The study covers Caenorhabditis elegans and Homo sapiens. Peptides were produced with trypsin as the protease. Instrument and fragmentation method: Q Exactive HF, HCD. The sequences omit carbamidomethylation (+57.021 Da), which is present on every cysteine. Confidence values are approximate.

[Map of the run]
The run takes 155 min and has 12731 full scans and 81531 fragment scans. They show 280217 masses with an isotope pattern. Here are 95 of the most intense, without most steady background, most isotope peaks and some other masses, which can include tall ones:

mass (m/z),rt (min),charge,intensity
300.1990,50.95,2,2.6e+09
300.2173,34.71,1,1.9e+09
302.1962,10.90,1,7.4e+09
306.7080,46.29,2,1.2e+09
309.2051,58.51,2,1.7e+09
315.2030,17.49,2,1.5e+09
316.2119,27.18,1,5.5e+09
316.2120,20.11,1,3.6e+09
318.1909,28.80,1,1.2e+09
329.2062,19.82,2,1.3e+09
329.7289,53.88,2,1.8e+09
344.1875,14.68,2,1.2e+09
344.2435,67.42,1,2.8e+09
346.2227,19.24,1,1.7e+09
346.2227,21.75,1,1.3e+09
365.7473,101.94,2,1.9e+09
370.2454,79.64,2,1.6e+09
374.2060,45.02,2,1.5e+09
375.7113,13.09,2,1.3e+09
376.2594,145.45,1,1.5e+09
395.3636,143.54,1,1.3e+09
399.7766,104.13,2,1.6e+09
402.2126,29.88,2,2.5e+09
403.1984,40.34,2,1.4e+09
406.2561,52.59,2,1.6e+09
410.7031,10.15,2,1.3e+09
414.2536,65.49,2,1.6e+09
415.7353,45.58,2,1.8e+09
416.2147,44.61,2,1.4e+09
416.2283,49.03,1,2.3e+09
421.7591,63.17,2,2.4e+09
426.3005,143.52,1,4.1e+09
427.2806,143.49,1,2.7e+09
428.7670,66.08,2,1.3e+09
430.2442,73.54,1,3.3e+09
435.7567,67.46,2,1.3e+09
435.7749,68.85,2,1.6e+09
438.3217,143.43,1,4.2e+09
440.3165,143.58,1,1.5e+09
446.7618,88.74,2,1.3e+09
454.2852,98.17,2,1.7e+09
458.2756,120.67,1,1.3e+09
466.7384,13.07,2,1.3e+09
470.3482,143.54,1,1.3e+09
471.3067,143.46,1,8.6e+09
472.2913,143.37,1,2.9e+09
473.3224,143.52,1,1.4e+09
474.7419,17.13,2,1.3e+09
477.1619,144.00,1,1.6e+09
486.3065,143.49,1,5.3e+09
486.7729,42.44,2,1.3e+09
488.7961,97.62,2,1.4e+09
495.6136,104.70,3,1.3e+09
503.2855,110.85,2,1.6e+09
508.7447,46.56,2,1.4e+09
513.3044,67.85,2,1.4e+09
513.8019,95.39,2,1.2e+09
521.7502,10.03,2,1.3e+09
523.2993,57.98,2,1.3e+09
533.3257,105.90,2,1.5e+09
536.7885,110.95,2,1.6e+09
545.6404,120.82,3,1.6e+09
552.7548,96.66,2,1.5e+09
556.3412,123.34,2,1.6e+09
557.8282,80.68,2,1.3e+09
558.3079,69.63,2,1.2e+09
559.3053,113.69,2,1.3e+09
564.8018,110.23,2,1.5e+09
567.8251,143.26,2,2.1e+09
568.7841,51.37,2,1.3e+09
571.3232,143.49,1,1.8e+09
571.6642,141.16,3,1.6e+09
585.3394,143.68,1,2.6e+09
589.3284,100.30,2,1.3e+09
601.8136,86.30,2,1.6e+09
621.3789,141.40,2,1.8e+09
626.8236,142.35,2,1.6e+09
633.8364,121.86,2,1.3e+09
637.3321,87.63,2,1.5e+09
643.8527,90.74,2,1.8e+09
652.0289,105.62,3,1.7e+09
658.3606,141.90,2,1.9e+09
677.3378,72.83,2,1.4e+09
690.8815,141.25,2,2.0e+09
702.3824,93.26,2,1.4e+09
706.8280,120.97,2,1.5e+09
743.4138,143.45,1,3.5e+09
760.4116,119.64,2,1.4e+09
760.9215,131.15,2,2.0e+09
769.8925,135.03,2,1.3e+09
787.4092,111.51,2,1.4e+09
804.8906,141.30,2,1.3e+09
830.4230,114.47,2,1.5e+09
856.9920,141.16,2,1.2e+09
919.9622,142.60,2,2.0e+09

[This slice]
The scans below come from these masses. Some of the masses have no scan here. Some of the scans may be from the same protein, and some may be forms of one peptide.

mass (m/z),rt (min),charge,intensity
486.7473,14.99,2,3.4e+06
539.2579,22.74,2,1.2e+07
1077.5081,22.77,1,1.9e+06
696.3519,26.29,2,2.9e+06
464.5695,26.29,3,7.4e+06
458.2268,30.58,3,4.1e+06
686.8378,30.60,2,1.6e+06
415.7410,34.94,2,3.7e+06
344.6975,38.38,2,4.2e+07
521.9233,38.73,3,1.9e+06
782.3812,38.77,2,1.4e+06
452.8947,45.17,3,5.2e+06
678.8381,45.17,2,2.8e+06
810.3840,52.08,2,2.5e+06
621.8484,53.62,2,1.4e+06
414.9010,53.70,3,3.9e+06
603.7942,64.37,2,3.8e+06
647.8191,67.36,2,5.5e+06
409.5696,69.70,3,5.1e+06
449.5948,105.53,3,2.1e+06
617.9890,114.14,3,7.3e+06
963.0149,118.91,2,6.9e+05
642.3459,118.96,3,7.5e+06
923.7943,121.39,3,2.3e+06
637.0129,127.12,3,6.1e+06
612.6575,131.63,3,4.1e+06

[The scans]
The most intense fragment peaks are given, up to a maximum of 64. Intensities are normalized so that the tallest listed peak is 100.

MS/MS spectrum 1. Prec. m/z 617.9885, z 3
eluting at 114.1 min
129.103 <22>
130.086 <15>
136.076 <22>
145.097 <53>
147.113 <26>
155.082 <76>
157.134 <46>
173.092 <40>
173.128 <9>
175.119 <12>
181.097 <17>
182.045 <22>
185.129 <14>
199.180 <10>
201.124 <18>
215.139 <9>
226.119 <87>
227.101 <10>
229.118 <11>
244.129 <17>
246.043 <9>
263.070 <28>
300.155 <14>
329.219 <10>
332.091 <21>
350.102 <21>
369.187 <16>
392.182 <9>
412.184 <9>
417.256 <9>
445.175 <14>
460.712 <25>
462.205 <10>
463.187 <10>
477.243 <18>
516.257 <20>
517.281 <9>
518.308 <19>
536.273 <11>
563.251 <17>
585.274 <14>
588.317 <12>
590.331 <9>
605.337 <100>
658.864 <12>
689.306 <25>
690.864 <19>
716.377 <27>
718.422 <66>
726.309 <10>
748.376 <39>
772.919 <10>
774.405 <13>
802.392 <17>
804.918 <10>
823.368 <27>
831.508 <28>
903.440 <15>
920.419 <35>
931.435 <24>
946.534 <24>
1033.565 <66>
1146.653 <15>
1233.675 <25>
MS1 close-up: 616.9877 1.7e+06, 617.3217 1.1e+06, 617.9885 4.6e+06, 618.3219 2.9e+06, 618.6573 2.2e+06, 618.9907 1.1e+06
Explained peaks:
mz,ion
147.113,y1 +K
417.256,y3 +NR
518.308,y4 +T
605.337,y5 +S
718.422,y6 +I
831.508,y7 +I
946.534,y8 +D
1033.565,y9 +S
517.281,y9++
1146.653,y10 +L
1233.675,y11 +S
690.864,y12++ +M[+15.9949]
748.376,y13++ +D
804.918,y14++ +I
173.092,b2 +AT
244.129,b3 +A
129.103,y1-H2O
130.086,y1-NH3
658.864,y12-CH4SO++
716.377,y13-CH4SO++
772.919,y14-CH4SO++
155.082,b2-H2O
226.119,b3-H2O
145.097,a2
157.134,internal-AI-CO
173.128,internal-SL-CO
185.129,internal-AI
201.124,internal-SL
229.118,internal-ID
263.070,internal-DM[+15.9949]
300.155,internal-AID
332.091,internal-DM[+15.9949]S-H2O
350.102,internal-DM[+15.9949]S
463.187,internal-IDM[+15.9949]S
Hits:
1) ATAIDM[+15.9949]SLSDIISTNRK (almost certain)
Source protein: Chromatin target of PRMT1 protein C-terminal domain-containing protein (aly-2, O62183)

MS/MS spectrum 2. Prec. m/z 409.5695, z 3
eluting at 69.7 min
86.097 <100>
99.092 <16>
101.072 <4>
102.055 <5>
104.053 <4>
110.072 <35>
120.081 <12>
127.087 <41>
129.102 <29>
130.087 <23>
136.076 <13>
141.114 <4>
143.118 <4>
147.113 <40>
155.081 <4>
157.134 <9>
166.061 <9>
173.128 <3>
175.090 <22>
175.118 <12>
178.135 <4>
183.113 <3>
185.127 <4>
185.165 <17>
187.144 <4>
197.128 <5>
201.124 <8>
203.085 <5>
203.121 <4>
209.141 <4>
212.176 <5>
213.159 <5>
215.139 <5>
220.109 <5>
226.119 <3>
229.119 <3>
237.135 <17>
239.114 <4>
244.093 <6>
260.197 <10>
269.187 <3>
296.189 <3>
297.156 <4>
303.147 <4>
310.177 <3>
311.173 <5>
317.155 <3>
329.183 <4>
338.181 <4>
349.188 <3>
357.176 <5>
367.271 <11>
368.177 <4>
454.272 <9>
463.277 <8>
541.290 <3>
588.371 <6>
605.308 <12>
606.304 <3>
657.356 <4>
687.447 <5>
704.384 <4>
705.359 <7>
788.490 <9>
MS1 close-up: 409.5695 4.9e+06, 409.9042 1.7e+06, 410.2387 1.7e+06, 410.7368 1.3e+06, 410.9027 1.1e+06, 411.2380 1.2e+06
Explained peaks:
mz,ion
147.113,y1 +K
260.197,y2 +L
187.144,y3++ +L
588.371,y6 +GGT
687.447,y7 +V
788.490,y8 +T
463.277,y9++ +H
203.085,b2 +AM
220.109,b4++ +VH
129.102,y1-H2O
130.087,y1-NH3
454.272,y9-H2O++
175.090,a2
173.128,internal-TV-CO
183.113,internal-TV-H2O
197.128,internal-TL-H2O
201.124,internal-TV
209.141,internal-VH-CO
215.139,internal-TL
237.135,internal-VH
239.114,internal-HT
329.183,internal-GGTL
338.181,internal-VHT
368.177,internal-MVH
86.097,imm(L/I)
104.053,imm(M)
110.072,imm(H)
Hits:
1) AMVHTVGGTLLK (almost certain)
Source protein: Acetoacetyl-CoA synthetase (sur-5, Q21166)

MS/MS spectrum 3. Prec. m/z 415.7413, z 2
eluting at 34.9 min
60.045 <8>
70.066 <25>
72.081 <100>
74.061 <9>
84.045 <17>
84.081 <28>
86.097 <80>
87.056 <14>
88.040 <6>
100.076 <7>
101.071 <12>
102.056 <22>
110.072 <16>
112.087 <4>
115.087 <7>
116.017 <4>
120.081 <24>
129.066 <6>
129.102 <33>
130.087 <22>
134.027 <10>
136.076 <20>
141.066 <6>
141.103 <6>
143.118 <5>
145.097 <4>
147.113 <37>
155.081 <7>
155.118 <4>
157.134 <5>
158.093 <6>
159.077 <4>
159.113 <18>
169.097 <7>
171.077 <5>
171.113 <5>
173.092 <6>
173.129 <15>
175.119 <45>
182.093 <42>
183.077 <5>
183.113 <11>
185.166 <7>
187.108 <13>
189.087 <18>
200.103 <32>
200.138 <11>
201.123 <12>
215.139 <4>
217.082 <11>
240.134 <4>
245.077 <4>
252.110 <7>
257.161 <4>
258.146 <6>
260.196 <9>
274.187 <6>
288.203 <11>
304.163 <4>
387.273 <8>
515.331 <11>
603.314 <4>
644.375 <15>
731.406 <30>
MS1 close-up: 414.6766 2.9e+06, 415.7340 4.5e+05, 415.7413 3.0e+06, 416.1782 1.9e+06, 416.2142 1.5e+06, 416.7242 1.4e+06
Explained peaks:
mz,ion
175.119,y1 +R
274.187,y2 +V
387.273,y3 +L
515.331,y4 +Q
644.375,y5 +E
731.406,y6 +S
187.108,b2 +VS
158.093,y1-NH3
257.161,y2-NH3
169.097,b2-H2O
159.113,a2
60.045,imm(S)
72.081,imm(V)
84.045,imm(E-H2O)
86.097,imm(L/I)
101.071,imm(Q)
102.056,imm(E)
112.087,imm(R-NH3)
Hits:
1) VSEQLVR (almost certain)
Source protein: Fibronectin type-III domain-containing protein (let-805, Q9UB28)

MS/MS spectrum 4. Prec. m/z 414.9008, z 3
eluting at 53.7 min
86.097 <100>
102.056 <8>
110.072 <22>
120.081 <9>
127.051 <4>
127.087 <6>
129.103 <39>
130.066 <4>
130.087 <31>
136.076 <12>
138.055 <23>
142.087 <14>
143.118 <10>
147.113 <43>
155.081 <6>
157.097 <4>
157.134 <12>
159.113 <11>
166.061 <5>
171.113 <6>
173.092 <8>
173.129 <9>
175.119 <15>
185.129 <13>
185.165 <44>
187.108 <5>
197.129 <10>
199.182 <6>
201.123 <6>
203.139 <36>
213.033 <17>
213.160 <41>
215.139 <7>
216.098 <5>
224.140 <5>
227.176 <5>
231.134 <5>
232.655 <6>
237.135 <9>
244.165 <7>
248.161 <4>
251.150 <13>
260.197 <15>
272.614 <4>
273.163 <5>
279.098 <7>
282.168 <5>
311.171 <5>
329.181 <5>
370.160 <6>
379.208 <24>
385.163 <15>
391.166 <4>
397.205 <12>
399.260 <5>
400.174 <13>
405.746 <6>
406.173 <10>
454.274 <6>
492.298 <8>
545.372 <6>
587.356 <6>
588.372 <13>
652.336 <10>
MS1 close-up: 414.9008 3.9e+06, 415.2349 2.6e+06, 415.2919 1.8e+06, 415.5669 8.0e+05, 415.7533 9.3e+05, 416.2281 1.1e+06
Compared with scan 2, this peptide measures about 15.99 Da heavier. Shared peaks include that scan's y1, y2 and y6.
Explained peaks:
mz,ion
147.113,y1 +K
260.197,y2 +L
588.372,y6
129.103,y1-H2O
130.087,y1-NH3
454.274,y9-H2O++
155.081,b2-CH4SO
216.098,internal-GGT
329.181,internal-GGTL
86.097,imm(L/I)
110.072,imm(H)
Hits:
1) AM[+15.9949]VHTVGGTLLK (highly likely)
Source protein: Acetoacetyl-CoA synthetase (sur-5, Q21166)

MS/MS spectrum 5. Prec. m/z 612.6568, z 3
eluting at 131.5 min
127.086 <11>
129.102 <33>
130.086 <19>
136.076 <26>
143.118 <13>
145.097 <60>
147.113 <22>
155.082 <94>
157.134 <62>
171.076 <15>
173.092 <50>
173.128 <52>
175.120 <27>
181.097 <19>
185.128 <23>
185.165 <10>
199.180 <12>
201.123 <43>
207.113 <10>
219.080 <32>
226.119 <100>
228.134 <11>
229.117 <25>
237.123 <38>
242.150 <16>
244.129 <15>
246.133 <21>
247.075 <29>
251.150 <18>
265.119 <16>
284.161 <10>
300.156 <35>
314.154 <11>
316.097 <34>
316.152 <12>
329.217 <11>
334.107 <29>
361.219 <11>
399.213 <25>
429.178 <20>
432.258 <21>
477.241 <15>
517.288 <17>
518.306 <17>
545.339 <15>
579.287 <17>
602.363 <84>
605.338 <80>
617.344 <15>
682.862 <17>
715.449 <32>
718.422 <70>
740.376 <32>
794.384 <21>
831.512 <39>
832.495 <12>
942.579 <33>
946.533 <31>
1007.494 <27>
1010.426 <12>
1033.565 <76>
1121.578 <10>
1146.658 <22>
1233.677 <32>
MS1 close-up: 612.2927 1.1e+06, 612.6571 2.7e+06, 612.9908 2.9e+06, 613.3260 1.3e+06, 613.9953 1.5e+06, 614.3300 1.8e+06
Relative to scan 1, the neutral mass is about 16.00 Da lighter. Recurring here: that scan's y5, y6, y7, y8, y9, y9++, y10 and y11. Moved by the same mass, divided by the ion's charge: scan 1's y12++ to 682.862, y13++ to 740.376.
Explained peaks:
mz,ion
147.113,y1 +K
518.306,y4 +TNR
605.338,y5 +S
718.422,y6 +I
831.512,y7 +I
946.533,y8 +D
1033.565,y9 +S
517.288,y9++
1146.658,y10 +L
1233.677,y11 +S
617.344,y11++
682.862,y12++ +M
740.376,y13++ +D
173.092,b2 +AT
244.129,b3 +A
129.102,y1-H2O
130.086,y1-NH3
155.082,b2-H2O
226.119,b3-H2O
145.097,a2
157.134,internal-AI-CO
173.128,internal-SL-CO
185.128,internal-AI
201.123,internal-SL
219.080,internal-MS
229.117,internal-ID
247.075,internal-DM
300.156,internal-AID
316.097,internal-DMS-H2O
316.152,internal-LSD
334.107,internal-DMS
Hits:
1) ATAIDMSLSDIISTNRK (almost certain)
Source protein: Chromatin target of PRMT1 protein C-terminal domain-containing protein (aly-2, O62183)

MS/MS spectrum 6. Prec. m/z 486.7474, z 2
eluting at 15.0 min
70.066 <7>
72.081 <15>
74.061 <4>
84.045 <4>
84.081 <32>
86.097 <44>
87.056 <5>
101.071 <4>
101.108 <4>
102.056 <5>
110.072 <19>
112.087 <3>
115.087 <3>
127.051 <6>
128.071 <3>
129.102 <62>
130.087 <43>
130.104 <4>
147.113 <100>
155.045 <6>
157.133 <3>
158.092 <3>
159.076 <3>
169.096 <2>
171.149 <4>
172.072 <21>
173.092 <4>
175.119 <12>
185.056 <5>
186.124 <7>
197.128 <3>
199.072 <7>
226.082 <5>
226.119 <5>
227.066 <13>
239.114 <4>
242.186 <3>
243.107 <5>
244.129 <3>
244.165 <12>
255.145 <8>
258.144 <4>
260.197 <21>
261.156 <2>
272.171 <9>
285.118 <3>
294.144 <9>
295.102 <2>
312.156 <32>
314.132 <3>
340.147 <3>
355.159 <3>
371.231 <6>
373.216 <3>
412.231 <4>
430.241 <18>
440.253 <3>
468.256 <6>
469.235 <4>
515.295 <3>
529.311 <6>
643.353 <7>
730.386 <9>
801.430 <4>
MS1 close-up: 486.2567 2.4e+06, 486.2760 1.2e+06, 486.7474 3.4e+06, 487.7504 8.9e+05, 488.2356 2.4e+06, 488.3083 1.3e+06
Explained peaks:
mz,ion
175.119,y1 +R
272.171,y2 +P
373.216,y3 +T
430.241,y4 +G
529.311,y5 +V
643.353,y6 +N
730.386,y7 +S
801.430,y8 +A
172.072,b2 +GN
243.107,b3 +A
158.092,y1-NH3
255.145,y2-NH3
412.231,y4-H2O
155.045,b2-NH3
226.082,b3-NH3
258.144,internal-VGT
70.066,imm(P)
72.081,imm(V)
74.061,imm(T)
87.056,imm(N)
112.087,imm(R-NH3)
Hits:
1) GNASNVGTPR (almost certain)
Source protein: Chromatin target of PRMT1 protein C-terminal domain-containing protein (aly-2, O62183)

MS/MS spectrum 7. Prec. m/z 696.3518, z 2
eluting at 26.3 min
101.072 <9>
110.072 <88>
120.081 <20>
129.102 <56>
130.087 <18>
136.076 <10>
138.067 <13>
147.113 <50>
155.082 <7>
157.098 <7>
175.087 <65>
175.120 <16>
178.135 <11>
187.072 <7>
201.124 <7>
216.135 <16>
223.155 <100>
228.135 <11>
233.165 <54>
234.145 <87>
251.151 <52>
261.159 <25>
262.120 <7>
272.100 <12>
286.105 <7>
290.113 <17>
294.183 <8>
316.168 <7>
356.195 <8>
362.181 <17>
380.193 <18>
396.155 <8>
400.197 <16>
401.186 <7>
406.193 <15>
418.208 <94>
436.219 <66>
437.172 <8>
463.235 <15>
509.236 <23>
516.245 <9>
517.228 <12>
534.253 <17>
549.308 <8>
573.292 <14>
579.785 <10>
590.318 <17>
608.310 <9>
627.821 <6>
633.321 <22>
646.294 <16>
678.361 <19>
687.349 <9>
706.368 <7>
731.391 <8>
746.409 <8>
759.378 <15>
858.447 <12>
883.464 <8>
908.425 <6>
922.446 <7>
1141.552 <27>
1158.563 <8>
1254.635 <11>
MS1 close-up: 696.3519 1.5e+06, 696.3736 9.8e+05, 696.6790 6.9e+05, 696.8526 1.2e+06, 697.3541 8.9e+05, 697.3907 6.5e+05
Explained peaks:
mz,ion
147.113,y1 +K
234.145,y2 +S
406.193,y4 +GD
534.253,y5 +Q
633.321,y6 +V
746.409,y7 +L
883.464,y8 +H
1141.552,y10 +EE
1254.635,y11 +I
627.821,y11++
251.151,b2 +HI
380.193,b3 +E
509.236,b4 +E
646.294,b5 +H
759.378,b6 +L
858.447,b7 +V
1158.563,b10 +QGD
579.785,b10++
129.102,y1-H2O
130.087,y1-NH3
216.135,y2-H2O
516.245,y5-H2O
517.228,y5-NH3
362.181,b3-H2O
223.155,a2
687.349,precursor-H2O++
228.135,internal-VQ
396.155,internal-EEH
101.072,imm(Q)
110.072,imm(H)
Hits:
1) HIEEHLVQGDSK (almost certain)
Source protein: Acetoacetyl-CoA synthetase (sur-5, Q21166)

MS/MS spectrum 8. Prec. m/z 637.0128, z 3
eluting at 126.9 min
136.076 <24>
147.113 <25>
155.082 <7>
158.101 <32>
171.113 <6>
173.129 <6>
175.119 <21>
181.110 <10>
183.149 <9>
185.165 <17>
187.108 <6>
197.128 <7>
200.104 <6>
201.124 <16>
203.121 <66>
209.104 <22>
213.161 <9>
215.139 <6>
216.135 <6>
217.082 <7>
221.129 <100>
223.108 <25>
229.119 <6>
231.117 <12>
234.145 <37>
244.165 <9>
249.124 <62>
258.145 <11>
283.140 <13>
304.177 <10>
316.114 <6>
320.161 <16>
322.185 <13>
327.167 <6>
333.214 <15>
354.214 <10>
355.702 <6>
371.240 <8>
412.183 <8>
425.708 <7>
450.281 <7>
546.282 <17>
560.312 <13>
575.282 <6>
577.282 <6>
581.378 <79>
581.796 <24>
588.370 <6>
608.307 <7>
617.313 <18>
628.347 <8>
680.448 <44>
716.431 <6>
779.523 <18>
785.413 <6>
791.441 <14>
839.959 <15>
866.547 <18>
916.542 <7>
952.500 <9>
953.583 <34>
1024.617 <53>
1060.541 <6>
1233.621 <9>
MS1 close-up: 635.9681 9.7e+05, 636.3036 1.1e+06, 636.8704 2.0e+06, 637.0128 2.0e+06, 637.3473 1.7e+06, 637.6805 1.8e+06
Explained peaks:
mz,ion
147.113,y1 +K
234.145,y2 +S
333.214,y3 +V
588.370,y6 +AAI
716.431,y7 +Q
916.542,y9 +SI
791.441,y15++
839.959,y16++ +P
560.312,y16+++
231.117,b2 +MV
216.135,y2-H2O
215.139,y4-NH3++
203.121,a2
Hits:
1) MVPGQELTHSIQAAIVSK (highly likely)
Source protein: Acetoacetyl-CoA synthetase (sur-5, Q21166)

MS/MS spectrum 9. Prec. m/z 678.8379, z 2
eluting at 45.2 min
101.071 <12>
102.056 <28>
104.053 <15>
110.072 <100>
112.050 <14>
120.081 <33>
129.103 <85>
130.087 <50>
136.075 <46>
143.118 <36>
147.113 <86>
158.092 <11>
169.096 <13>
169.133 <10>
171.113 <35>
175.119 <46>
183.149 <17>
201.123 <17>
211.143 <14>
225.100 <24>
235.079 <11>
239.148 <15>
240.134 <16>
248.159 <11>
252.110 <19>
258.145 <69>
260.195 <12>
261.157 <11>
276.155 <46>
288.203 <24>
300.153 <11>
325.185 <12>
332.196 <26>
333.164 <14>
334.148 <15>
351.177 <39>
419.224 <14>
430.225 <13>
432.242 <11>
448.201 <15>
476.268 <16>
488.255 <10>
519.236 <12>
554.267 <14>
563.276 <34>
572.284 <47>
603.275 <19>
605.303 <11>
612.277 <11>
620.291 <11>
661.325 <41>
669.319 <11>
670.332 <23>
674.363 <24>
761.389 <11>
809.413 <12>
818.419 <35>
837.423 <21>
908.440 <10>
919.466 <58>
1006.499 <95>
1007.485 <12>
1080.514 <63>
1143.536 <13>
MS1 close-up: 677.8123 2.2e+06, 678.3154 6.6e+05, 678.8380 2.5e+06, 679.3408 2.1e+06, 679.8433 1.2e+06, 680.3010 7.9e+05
Explained peaks:
mz,ion
175.119,y1 +R
476.268,y4 +MLG
605.303,y5 +E
761.389,y7 +GV
818.419,y8 +G
919.466,y9 +T
1006.499,y10 +S
572.284,y11++ +H
351.177,b3 +VNH
563.276,b11++
158.092,y1-NH3
620.291,y12-H2O++
333.164,b3-H2O
334.148,b3-NH3
554.267,b11-H2O++
670.332,precursor-NH3++
102.056,imm(E)
104.053,imm(M)
110.072,imm(H)
Hits:
1) VNHSTGGVEMLGR (almost certain)
Source protein: Acetoacetyl-CoA synthetase (sur-5, Q21166)

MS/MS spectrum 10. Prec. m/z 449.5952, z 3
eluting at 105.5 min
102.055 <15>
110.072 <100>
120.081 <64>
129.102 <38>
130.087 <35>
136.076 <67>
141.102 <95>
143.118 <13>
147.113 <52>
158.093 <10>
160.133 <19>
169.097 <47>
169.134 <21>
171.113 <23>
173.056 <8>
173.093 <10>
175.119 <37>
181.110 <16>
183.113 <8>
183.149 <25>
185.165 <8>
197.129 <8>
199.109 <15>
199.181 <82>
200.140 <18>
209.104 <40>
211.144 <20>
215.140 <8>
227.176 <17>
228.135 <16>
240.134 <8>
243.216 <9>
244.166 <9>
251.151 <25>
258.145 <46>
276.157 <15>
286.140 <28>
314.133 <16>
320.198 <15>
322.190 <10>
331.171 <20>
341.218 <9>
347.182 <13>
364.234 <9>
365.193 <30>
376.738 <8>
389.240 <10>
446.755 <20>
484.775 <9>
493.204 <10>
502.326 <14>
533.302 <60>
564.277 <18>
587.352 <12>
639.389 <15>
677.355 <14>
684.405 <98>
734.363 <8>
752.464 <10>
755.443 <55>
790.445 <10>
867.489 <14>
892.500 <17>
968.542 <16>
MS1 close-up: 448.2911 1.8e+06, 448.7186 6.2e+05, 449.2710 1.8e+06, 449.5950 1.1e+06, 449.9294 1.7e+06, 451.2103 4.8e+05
Explained peaks:
mz,ion
147.113,y1 +K
276.157,y2 +E
389.240,y3 +I
502.326,y4 +L
639.389,y5 +H
320.198,y5++
752.464,y6 +L
376.738,y6++
867.489,y7 +D
968.542,y8 +T
484.775,y8++
533.302,y9++ +P
211.144,b2 +LP
129.102,y1-H2O
130.087,y1-NH3
258.145,y2-H2O
183.149,a2
314.133,internal-PTD
364.234,internal-LHL
564.277,internal-PTDLH
102.055,imm(E)
110.072,imm(H)
Hits:
1) LPAPTDLHLIEK (almost certain)
Source protein: Fibronectin type-III domain-containing protein (let-805, Q9UB28)

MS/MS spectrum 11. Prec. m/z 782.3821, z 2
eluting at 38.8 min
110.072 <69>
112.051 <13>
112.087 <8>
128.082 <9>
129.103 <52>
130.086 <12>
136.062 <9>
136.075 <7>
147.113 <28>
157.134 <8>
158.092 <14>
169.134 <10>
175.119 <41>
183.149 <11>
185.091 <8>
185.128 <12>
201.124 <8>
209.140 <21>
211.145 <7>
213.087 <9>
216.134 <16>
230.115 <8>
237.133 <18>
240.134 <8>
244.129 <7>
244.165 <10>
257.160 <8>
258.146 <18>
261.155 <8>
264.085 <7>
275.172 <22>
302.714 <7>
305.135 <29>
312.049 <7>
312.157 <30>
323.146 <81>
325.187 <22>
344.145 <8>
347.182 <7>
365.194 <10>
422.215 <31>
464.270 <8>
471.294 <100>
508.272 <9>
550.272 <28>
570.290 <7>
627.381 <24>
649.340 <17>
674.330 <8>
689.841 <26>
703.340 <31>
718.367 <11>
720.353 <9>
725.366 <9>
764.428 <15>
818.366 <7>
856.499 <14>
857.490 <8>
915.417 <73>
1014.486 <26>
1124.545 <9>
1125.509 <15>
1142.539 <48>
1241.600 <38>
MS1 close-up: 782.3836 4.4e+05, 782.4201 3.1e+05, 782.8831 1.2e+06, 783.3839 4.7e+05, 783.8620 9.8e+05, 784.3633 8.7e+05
Explained peaks:
mz,ion
175.119,y1 +R
703.340,y6
818.366,y7 +D
915.417,y8 +P
1014.486,y9 +V
1142.539,y10 +Q
1241.600,y11 +V
689.841,y12++ +H
725.366,y13++ +A
323.146,b3 +NAH
422.215,b4 +V
550.272,b5 +Q
649.340,b6 +V
1124.545,y10-H2O
1125.509,y10-NH3
305.135,b3-H2O
158.092,a2
185.091,internal-PD-CO
209.140,internal-HV-CO
213.087,internal-PD
237.133,internal-HV
312.157,internal-VPD
325.187,internal-QVP
365.194,internal-HVQ
110.072,imm(H)
112.087,imm(R-NH3)
Hits:
1) NAHVQVPDSNTPER (almost certain)
Source protein: Heterogeneous nuclear ribonucleoprotein K homolog (hrpk-1, P91277)

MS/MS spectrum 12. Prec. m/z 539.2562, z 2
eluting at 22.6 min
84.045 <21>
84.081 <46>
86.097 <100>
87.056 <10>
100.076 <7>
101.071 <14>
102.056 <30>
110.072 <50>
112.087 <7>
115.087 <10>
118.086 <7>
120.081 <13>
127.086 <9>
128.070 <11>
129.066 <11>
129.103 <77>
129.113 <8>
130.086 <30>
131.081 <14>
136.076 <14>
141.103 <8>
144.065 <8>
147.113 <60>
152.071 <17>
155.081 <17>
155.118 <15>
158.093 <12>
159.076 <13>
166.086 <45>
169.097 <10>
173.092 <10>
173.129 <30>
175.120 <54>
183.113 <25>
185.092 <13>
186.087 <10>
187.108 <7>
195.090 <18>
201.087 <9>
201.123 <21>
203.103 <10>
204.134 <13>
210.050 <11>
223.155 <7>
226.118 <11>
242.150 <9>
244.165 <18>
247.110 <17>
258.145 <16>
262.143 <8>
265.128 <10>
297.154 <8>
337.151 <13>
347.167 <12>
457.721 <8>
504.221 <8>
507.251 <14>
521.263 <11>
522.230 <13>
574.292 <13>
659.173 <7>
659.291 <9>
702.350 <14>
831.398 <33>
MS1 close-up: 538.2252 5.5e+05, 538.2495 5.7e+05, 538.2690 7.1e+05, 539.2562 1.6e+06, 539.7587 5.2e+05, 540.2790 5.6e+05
Explained peaks:
mz,ion
175.120,y1 +R
347.167,y3 +GD
574.292,y5 +NL
702.350,y6 +Q
831.398,y7 +E
247.110,b2 +VM[+15.9949]
158.093,y1-NH3
183.113,b2-CH4SO
507.251,precursor-CH4SO++
84.045,imm(E-H2O)
86.097,imm(L/I)
87.056,imm(N)
101.071,imm(Q)
102.056,imm(E)
112.087,imm(R-NH3)
129.113,imm(R)
Hits:
1) VM[+15.9949]EQNLGDR (almost certain)
Source protein: Leucine carboxyl methyltransferase 1 (lcmt-1, P46554)

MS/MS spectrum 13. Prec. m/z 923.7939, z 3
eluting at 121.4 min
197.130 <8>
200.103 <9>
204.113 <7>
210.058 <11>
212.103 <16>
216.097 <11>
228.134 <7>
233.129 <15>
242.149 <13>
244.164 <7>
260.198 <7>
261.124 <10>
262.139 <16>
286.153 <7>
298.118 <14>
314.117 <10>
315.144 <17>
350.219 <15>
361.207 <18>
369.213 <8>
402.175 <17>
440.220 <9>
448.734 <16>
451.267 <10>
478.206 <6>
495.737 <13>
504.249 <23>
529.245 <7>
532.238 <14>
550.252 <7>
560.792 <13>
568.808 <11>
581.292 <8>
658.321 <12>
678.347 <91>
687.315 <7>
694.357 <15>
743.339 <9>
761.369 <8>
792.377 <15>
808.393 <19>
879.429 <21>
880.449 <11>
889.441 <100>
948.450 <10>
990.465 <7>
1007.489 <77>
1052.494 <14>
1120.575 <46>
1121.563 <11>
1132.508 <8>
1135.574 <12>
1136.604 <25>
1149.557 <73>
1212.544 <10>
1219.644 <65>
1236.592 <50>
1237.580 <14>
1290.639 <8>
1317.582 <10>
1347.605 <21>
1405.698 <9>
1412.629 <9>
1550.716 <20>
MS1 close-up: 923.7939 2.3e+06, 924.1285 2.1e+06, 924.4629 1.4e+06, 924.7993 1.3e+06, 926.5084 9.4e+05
Explained peaks:
mz,ion
262.139,y2 +DK
361.207,y3 +V
581.292,y5 +GY
678.347,y6 +P
889.441,y8 +PN
1052.494,y9 +Y
1149.557,y10 +P
1236.592,y11 +S
1550.716,y13 +WQ
350.219,b3 +VLH
451.267,b4 +T
694.357,b7 +GAD
808.393,b8 +N
879.429,b9 +A
440.220,b9++
1007.489,b10 +Q
504.249,b10++
1120.575,b11 +L
560.792,b11++
1219.644,b12 +V
1347.605,y12-NH3
990.465,b10-NH3
495.737,b10-NH3++
200.103,internal-AQ
212.103,internal-PN
216.097,internal-QS
233.129,internal-PY-CO
242.149,internal-QL
261.124,internal-PY
286.153,internal-VW
315.144,internal-WQ
402.175,internal-WQS
532.238,internal-PGYVD
Hits:
1) VLHTGADNAQLVWQSPYPNPGYVDK (almost certain)
Source protein: Fibronectin type-III domain-containing protein (let-805, Q9UB28)

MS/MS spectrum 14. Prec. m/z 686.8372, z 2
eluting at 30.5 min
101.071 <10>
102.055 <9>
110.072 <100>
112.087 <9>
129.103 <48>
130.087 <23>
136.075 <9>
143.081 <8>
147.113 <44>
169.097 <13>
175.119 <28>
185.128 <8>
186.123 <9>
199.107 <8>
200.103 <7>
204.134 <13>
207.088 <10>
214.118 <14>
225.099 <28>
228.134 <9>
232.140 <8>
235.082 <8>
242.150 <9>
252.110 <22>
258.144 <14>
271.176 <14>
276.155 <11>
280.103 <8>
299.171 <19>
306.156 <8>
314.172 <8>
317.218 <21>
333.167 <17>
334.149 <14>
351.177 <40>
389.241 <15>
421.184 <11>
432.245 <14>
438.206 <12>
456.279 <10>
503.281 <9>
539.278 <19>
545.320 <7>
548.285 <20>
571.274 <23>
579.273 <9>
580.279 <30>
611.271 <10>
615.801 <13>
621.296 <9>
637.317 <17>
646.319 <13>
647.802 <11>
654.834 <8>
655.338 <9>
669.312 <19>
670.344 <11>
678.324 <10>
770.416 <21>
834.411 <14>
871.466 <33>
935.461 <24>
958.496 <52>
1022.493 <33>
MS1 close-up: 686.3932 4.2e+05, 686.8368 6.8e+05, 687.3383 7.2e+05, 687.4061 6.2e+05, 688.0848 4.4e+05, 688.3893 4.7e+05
Relative to scan 9, the neutral mass is about 16.00 Da heavier. The peaks in common include that scan's b3 and y1. Moved by the same mass, divided by the ion's charge: scan 9's b11++ to 571.274, y5 to 621.296, y8 to 834.411, y9 to 935.461, y10 to 1022.493.
Explained peaks:
mz,ion
175.119,y1 +R
232.140,y2 +G
621.296,y5 +EM[+15.9949]L
834.411,y8 +GGV
935.461,y9 +T
1022.493,y10 +S
580.279,y11++ +H
214.118,b2 +VN
351.177,b3 +H
438.206,b4 +S
571.274,b11++
770.416,y8-CH4SO
871.466,y9-CH4SO
958.496,y10-CH4SO
333.167,b3-H2O
334.149,b3-NH3
421.184,b4-NH3
186.123,a2
654.834,precursor-CH4SO++
678.324,precursor-NH3++
102.055,imm(E)
110.072,imm(H)
112.087,imm(R-NH3)
655.338,precursor-CH4SO++ iso1
Hits:
1) VNHSTGGVEM[+15.9949]LGR (almost certain)
Source protein: Acetoacetyl-CoA synthetase (sur-5, Q21166)

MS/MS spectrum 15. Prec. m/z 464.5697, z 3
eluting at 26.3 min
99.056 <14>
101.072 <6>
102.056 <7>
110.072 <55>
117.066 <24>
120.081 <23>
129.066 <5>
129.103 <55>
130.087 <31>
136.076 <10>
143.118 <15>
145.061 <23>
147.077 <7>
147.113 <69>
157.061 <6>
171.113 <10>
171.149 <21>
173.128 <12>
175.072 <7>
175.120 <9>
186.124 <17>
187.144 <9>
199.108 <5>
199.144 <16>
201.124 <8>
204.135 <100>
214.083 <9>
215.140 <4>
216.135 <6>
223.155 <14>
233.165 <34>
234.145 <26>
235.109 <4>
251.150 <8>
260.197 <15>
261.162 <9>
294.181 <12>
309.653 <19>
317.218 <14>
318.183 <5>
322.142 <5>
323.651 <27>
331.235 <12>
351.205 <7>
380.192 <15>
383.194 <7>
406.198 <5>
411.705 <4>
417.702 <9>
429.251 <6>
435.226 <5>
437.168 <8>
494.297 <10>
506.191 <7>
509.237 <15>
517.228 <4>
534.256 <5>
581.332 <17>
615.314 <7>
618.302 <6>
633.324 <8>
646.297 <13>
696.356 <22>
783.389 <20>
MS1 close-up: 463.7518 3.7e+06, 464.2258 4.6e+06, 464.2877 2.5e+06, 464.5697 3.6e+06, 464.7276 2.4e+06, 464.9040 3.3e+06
Same neutral mass as scan 7, in a different charge state and at about the same time. Shared peaks include scan 7's b3, b4, b5, y1, y2, y4, y5 and y6.
Explained peaks:
mz,ion
147.113,y1 +K
234.145,y2 +S
406.198,y4 +GD
534.256,y5 +Q
633.324,y6 +V
251.150,b2 +HI
380.192,b3 +E
509.237,b4 +E
646.297,b5 +H
323.651,b5++
129.103,y1-H2O
130.087,y1-NH3
216.135,y2-H2O
517.228,y5-NH3
615.314,y6-H2O
223.155,a2
618.302,a5
696.356,precursor++
101.072,imm(Q)
102.056,imm(E)
110.072,imm(H)
Hits:
1) HIEEHLVQGDSK (almost certain)
Source protein: Acetoacetyl-CoA synthetase (sur-5, Q21166)

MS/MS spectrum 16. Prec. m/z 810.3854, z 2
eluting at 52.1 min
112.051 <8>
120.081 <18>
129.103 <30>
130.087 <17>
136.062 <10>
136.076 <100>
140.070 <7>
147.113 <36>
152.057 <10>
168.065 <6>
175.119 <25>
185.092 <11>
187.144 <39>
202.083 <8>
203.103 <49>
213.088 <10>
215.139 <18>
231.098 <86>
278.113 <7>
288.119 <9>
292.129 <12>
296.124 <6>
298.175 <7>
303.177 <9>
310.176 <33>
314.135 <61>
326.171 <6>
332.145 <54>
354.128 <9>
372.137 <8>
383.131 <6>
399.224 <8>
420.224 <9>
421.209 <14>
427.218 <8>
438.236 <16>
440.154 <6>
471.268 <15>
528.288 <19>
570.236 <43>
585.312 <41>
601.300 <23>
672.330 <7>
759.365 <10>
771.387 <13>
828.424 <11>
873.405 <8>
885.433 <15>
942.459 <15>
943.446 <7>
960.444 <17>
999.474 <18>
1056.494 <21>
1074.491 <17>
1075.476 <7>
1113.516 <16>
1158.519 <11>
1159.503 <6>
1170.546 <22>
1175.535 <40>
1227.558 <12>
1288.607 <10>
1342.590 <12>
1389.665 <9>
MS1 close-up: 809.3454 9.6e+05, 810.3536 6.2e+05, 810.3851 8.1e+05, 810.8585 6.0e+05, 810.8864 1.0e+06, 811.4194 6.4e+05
Explained peaks:
mz,ion
147.113,y1 +K
310.176,y2 +Y
438.236,y3 +Q
601.300,y4 +Y
672.330,y5 +A
759.365,y6 +S
873.405,y7 +N
960.444,y8 +S
1074.491,y9 +N
1175.535,y10 +T
1288.607,y11 +I
1389.665,y12 +T
231.098,b2 +TE
332.145,b3 +T
129.103,y1-H2O
130.087,y1-NH3
420.224,y3-H2O
421.209,y3-NH3
213.088,b2-H2O
314.135,b3-H2O
427.218,b4-H2O
203.103,a2
187.144,internal-TI-CO
202.083,internal-NS
215.139,internal-TI
292.129,internal-YQ
136.076,imm(Y)
Hits:
1) TETITNSNSAYQYK (almost certain)
Source protein: Na(+)/H(+) exchange regulatory cofactor-like protein nrfl-1 (nrfl-1, G5EDM4)

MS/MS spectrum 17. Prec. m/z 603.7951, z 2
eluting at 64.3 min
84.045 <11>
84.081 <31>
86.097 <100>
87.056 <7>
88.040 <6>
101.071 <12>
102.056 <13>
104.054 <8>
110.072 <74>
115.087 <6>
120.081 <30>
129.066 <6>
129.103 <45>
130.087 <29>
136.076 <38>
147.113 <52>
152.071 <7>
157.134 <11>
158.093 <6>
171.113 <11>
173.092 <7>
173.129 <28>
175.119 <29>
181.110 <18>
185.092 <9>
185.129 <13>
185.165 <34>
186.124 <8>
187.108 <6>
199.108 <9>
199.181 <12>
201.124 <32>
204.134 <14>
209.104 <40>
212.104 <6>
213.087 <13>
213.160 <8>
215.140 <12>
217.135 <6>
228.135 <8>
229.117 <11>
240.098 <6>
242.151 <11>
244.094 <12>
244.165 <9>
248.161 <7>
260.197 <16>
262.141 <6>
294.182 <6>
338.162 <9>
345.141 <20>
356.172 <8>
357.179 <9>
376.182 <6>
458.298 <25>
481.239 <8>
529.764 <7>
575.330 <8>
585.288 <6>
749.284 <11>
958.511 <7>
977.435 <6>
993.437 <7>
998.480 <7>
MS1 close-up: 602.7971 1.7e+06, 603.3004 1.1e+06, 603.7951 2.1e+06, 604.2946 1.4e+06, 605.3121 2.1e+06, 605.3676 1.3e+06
Explained peaks:
mz,ion
147.113,y1 +K
260.197,y2 +L
458.298,y4 +PT
998.480,y8
209.104,b2 +HA
356.172,b3 +F
749.284,b6 +YDD
129.103,y1-H2O
130.087,y1-NH3
338.162,b3-H2O
181.110,a2
171.113,internal-PT-CO
185.092,internal-DP-CO
199.108,internal-PT
213.087,internal-DP
215.140,internal-TL
84.081,imm(K-NH3)
86.097,imm(L/I)
88.040,imm(D)
110.072,imm(H)
120.081,imm(F)
136.076,imm(Y)
Hits:
1) HAFYDDPTLK (almost certain)
Source protein: SMP-LTD domain-containing protein (tex-2, H2L080)

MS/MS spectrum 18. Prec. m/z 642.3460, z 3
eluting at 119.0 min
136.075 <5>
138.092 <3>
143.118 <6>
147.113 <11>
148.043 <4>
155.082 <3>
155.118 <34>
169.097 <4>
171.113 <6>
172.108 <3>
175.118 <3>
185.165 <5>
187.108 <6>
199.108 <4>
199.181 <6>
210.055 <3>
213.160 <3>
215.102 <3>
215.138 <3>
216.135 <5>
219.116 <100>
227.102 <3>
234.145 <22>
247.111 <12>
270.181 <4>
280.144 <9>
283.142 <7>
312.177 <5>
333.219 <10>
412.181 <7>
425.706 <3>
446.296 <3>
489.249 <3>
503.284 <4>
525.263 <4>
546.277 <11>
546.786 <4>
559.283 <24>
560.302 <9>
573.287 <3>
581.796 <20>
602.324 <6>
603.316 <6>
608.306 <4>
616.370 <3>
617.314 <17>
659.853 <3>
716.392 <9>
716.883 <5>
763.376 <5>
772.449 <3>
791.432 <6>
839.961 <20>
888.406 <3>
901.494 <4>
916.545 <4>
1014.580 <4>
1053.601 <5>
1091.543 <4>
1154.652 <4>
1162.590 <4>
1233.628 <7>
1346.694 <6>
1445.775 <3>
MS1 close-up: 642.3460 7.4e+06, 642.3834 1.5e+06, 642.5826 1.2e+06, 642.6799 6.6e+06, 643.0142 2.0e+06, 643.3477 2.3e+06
Compared with scan 8, this peptide measures about 16.00 Da heavier. The peaks in common include scan 8's y1, y2, y9, y15++ and y16++. Moved by the same mass: that scan's b2 to 247.111.
Explained peaks:
mz,ion
147.113,y1 +K
234.145,y2 +S
446.296,y4 +IV
916.545,y9
1053.601,y10 +H
1154.652,y11 +T
791.432,y15++
839.961,y16++ +P
247.111,b2 +M[+15.9949]V
216.135,y2-H2O
215.138,y4-NH3++
219.116,a2
283.142,internal-PGQ
412.181,internal-PGQE
525.263,internal-PGQEL
Hits:
1) M[+15.9949]VPGQELTHSIQAAIVSK (almost certain)
Source protein: Acetoacetyl-CoA synthetase (sur-5, Q21166)

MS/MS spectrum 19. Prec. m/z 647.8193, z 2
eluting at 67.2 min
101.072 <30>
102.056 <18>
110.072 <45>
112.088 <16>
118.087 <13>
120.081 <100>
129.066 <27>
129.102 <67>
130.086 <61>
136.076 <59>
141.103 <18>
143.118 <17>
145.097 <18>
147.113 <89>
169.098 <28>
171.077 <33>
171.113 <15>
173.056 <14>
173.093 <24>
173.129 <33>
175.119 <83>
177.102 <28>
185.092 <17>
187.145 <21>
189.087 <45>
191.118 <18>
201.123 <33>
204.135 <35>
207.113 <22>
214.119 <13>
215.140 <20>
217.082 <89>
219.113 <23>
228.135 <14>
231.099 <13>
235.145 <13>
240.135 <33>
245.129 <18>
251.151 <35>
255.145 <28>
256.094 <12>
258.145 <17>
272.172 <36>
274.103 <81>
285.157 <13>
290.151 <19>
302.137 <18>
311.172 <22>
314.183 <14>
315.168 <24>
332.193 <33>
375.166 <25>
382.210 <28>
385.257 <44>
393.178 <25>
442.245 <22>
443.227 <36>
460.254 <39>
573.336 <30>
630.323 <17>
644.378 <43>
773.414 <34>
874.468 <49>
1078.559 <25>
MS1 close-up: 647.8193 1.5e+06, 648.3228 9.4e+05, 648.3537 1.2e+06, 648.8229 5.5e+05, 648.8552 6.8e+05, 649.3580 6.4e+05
Explained peaks:
mz,ion
147.113,y1 +K
204.135,y2 +G
332.193,y3 +Q
460.254,y4 +Q
573.336,y5 +I
644.378,y6 +A
773.414,y7 +E
874.468,y8 +T
1078.559,y10 +GF
217.082,b2 +TD
274.103,b3 +G
129.102,y1-H2O
130.086,y1-NH3
315.168,y3-NH3
442.245,y4-H2O
443.227,y4-NH3
314.183,y6-NH3++
256.094,b3-H2O
189.087,a2
173.056,internal-DG
231.099,internal-TE
302.137,internal-TEA
101.072,imm(Q)
102.056,imm(E)
120.081,imm(F)
Hits:
1) TDGFTEAIQQGK (almost certain)
Source protein: Heterogeneous nuclear ribonucleoprotein K homolog (hrpk-1, P91277)

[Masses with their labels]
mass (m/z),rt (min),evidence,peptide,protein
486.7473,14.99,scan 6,GNASNVGTPR,aly-2
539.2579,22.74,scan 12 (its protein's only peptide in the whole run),VM[+15.9949]EQNLGDR,lcmt-1 (rests on one peptide)
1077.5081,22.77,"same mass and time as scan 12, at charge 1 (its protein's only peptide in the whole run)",VM[+15.9949]EQNLGDR,lcmt-1 (rests on one peptide)
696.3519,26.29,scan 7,HIEEHLVQGDSK,sur-5
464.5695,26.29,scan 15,HIEEHLVQGDSK,sur-5
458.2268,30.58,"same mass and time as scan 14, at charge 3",VNHSTGGVEM[+15.9949]LGR,sur-5
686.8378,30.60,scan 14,VNHSTGGVEM[+15.9949]LGR,sur-5
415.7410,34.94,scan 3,VSEQLVR,let-805
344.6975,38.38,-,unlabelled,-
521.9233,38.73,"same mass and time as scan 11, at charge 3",NAHVQVPDSNTPER,hrpk-1
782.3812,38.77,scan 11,NAHVQVPDSNTPER,hrpk-1
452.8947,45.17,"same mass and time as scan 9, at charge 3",VNHSTGGVEMLGR,sur-5
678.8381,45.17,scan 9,VNHSTGGVEMLGR,sur-5
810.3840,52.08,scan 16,TETITNSNSAYQYK,nrfl-1
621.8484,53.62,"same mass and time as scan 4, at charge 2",AM[+15.9949]VHTVGGTLLK,sur-5
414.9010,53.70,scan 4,AM[+15.9949]VHTVGGTLLK,sur-5
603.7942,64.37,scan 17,HAFYDDPTLK,tex-2
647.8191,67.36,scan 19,TDGFTEAIQQGK,hrpk-1
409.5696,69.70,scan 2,AMVHTVGGTLLK,sur-5
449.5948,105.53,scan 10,LPAPTDLHLIEK,let-805
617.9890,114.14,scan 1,ATAIDM[+15.9949]SLSDIISTNRK,aly-2
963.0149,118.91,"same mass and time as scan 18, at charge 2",M[+15.9949]VPGQELTHSIQAAIVSK,sur-5
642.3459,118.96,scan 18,M[+15.9949]VPGQELTHSIQAAIVSK,sur-5
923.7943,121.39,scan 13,VLHTGADNAQLVWQSPYPNPGYVDK,let-805
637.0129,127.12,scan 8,MVPGQELTHSIQAAIVSK,sur-5
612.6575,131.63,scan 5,ATAIDMSLSDIISTNRK,aly-2

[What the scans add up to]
- Scans 1, 5 and 6: 2 peptides of Chromatin target of PRMT1 protein C-terminal domain-containing protein (aly-2, O62183). These scans cover residues 4-20 and 40-49 of its 227 residues.
- Scans 2, 4, 7, 8, 9, 14, 15 and 18: 4 peptides of Acetoacetyl-CoA synthetase (sur-5, Q21166). These scans cover residues 328-351, 558-570 and 621-638 of its 700 residues.
- Scans 3, 10 and 13: 3 peptides of Fibronectin type-III domain-containing protein (let-805, Q9UB28). These scans cover residues 789-795, 1508-1532 and 3459-3470 of its 4450 residues.
- Scans 11 and 19: 2 peptides of Heterogeneous nuclear ribonucleoprotein K homolog (hrpk-1, P91277). These scans cover residues 38-49 and 80-93 of its 397 residues.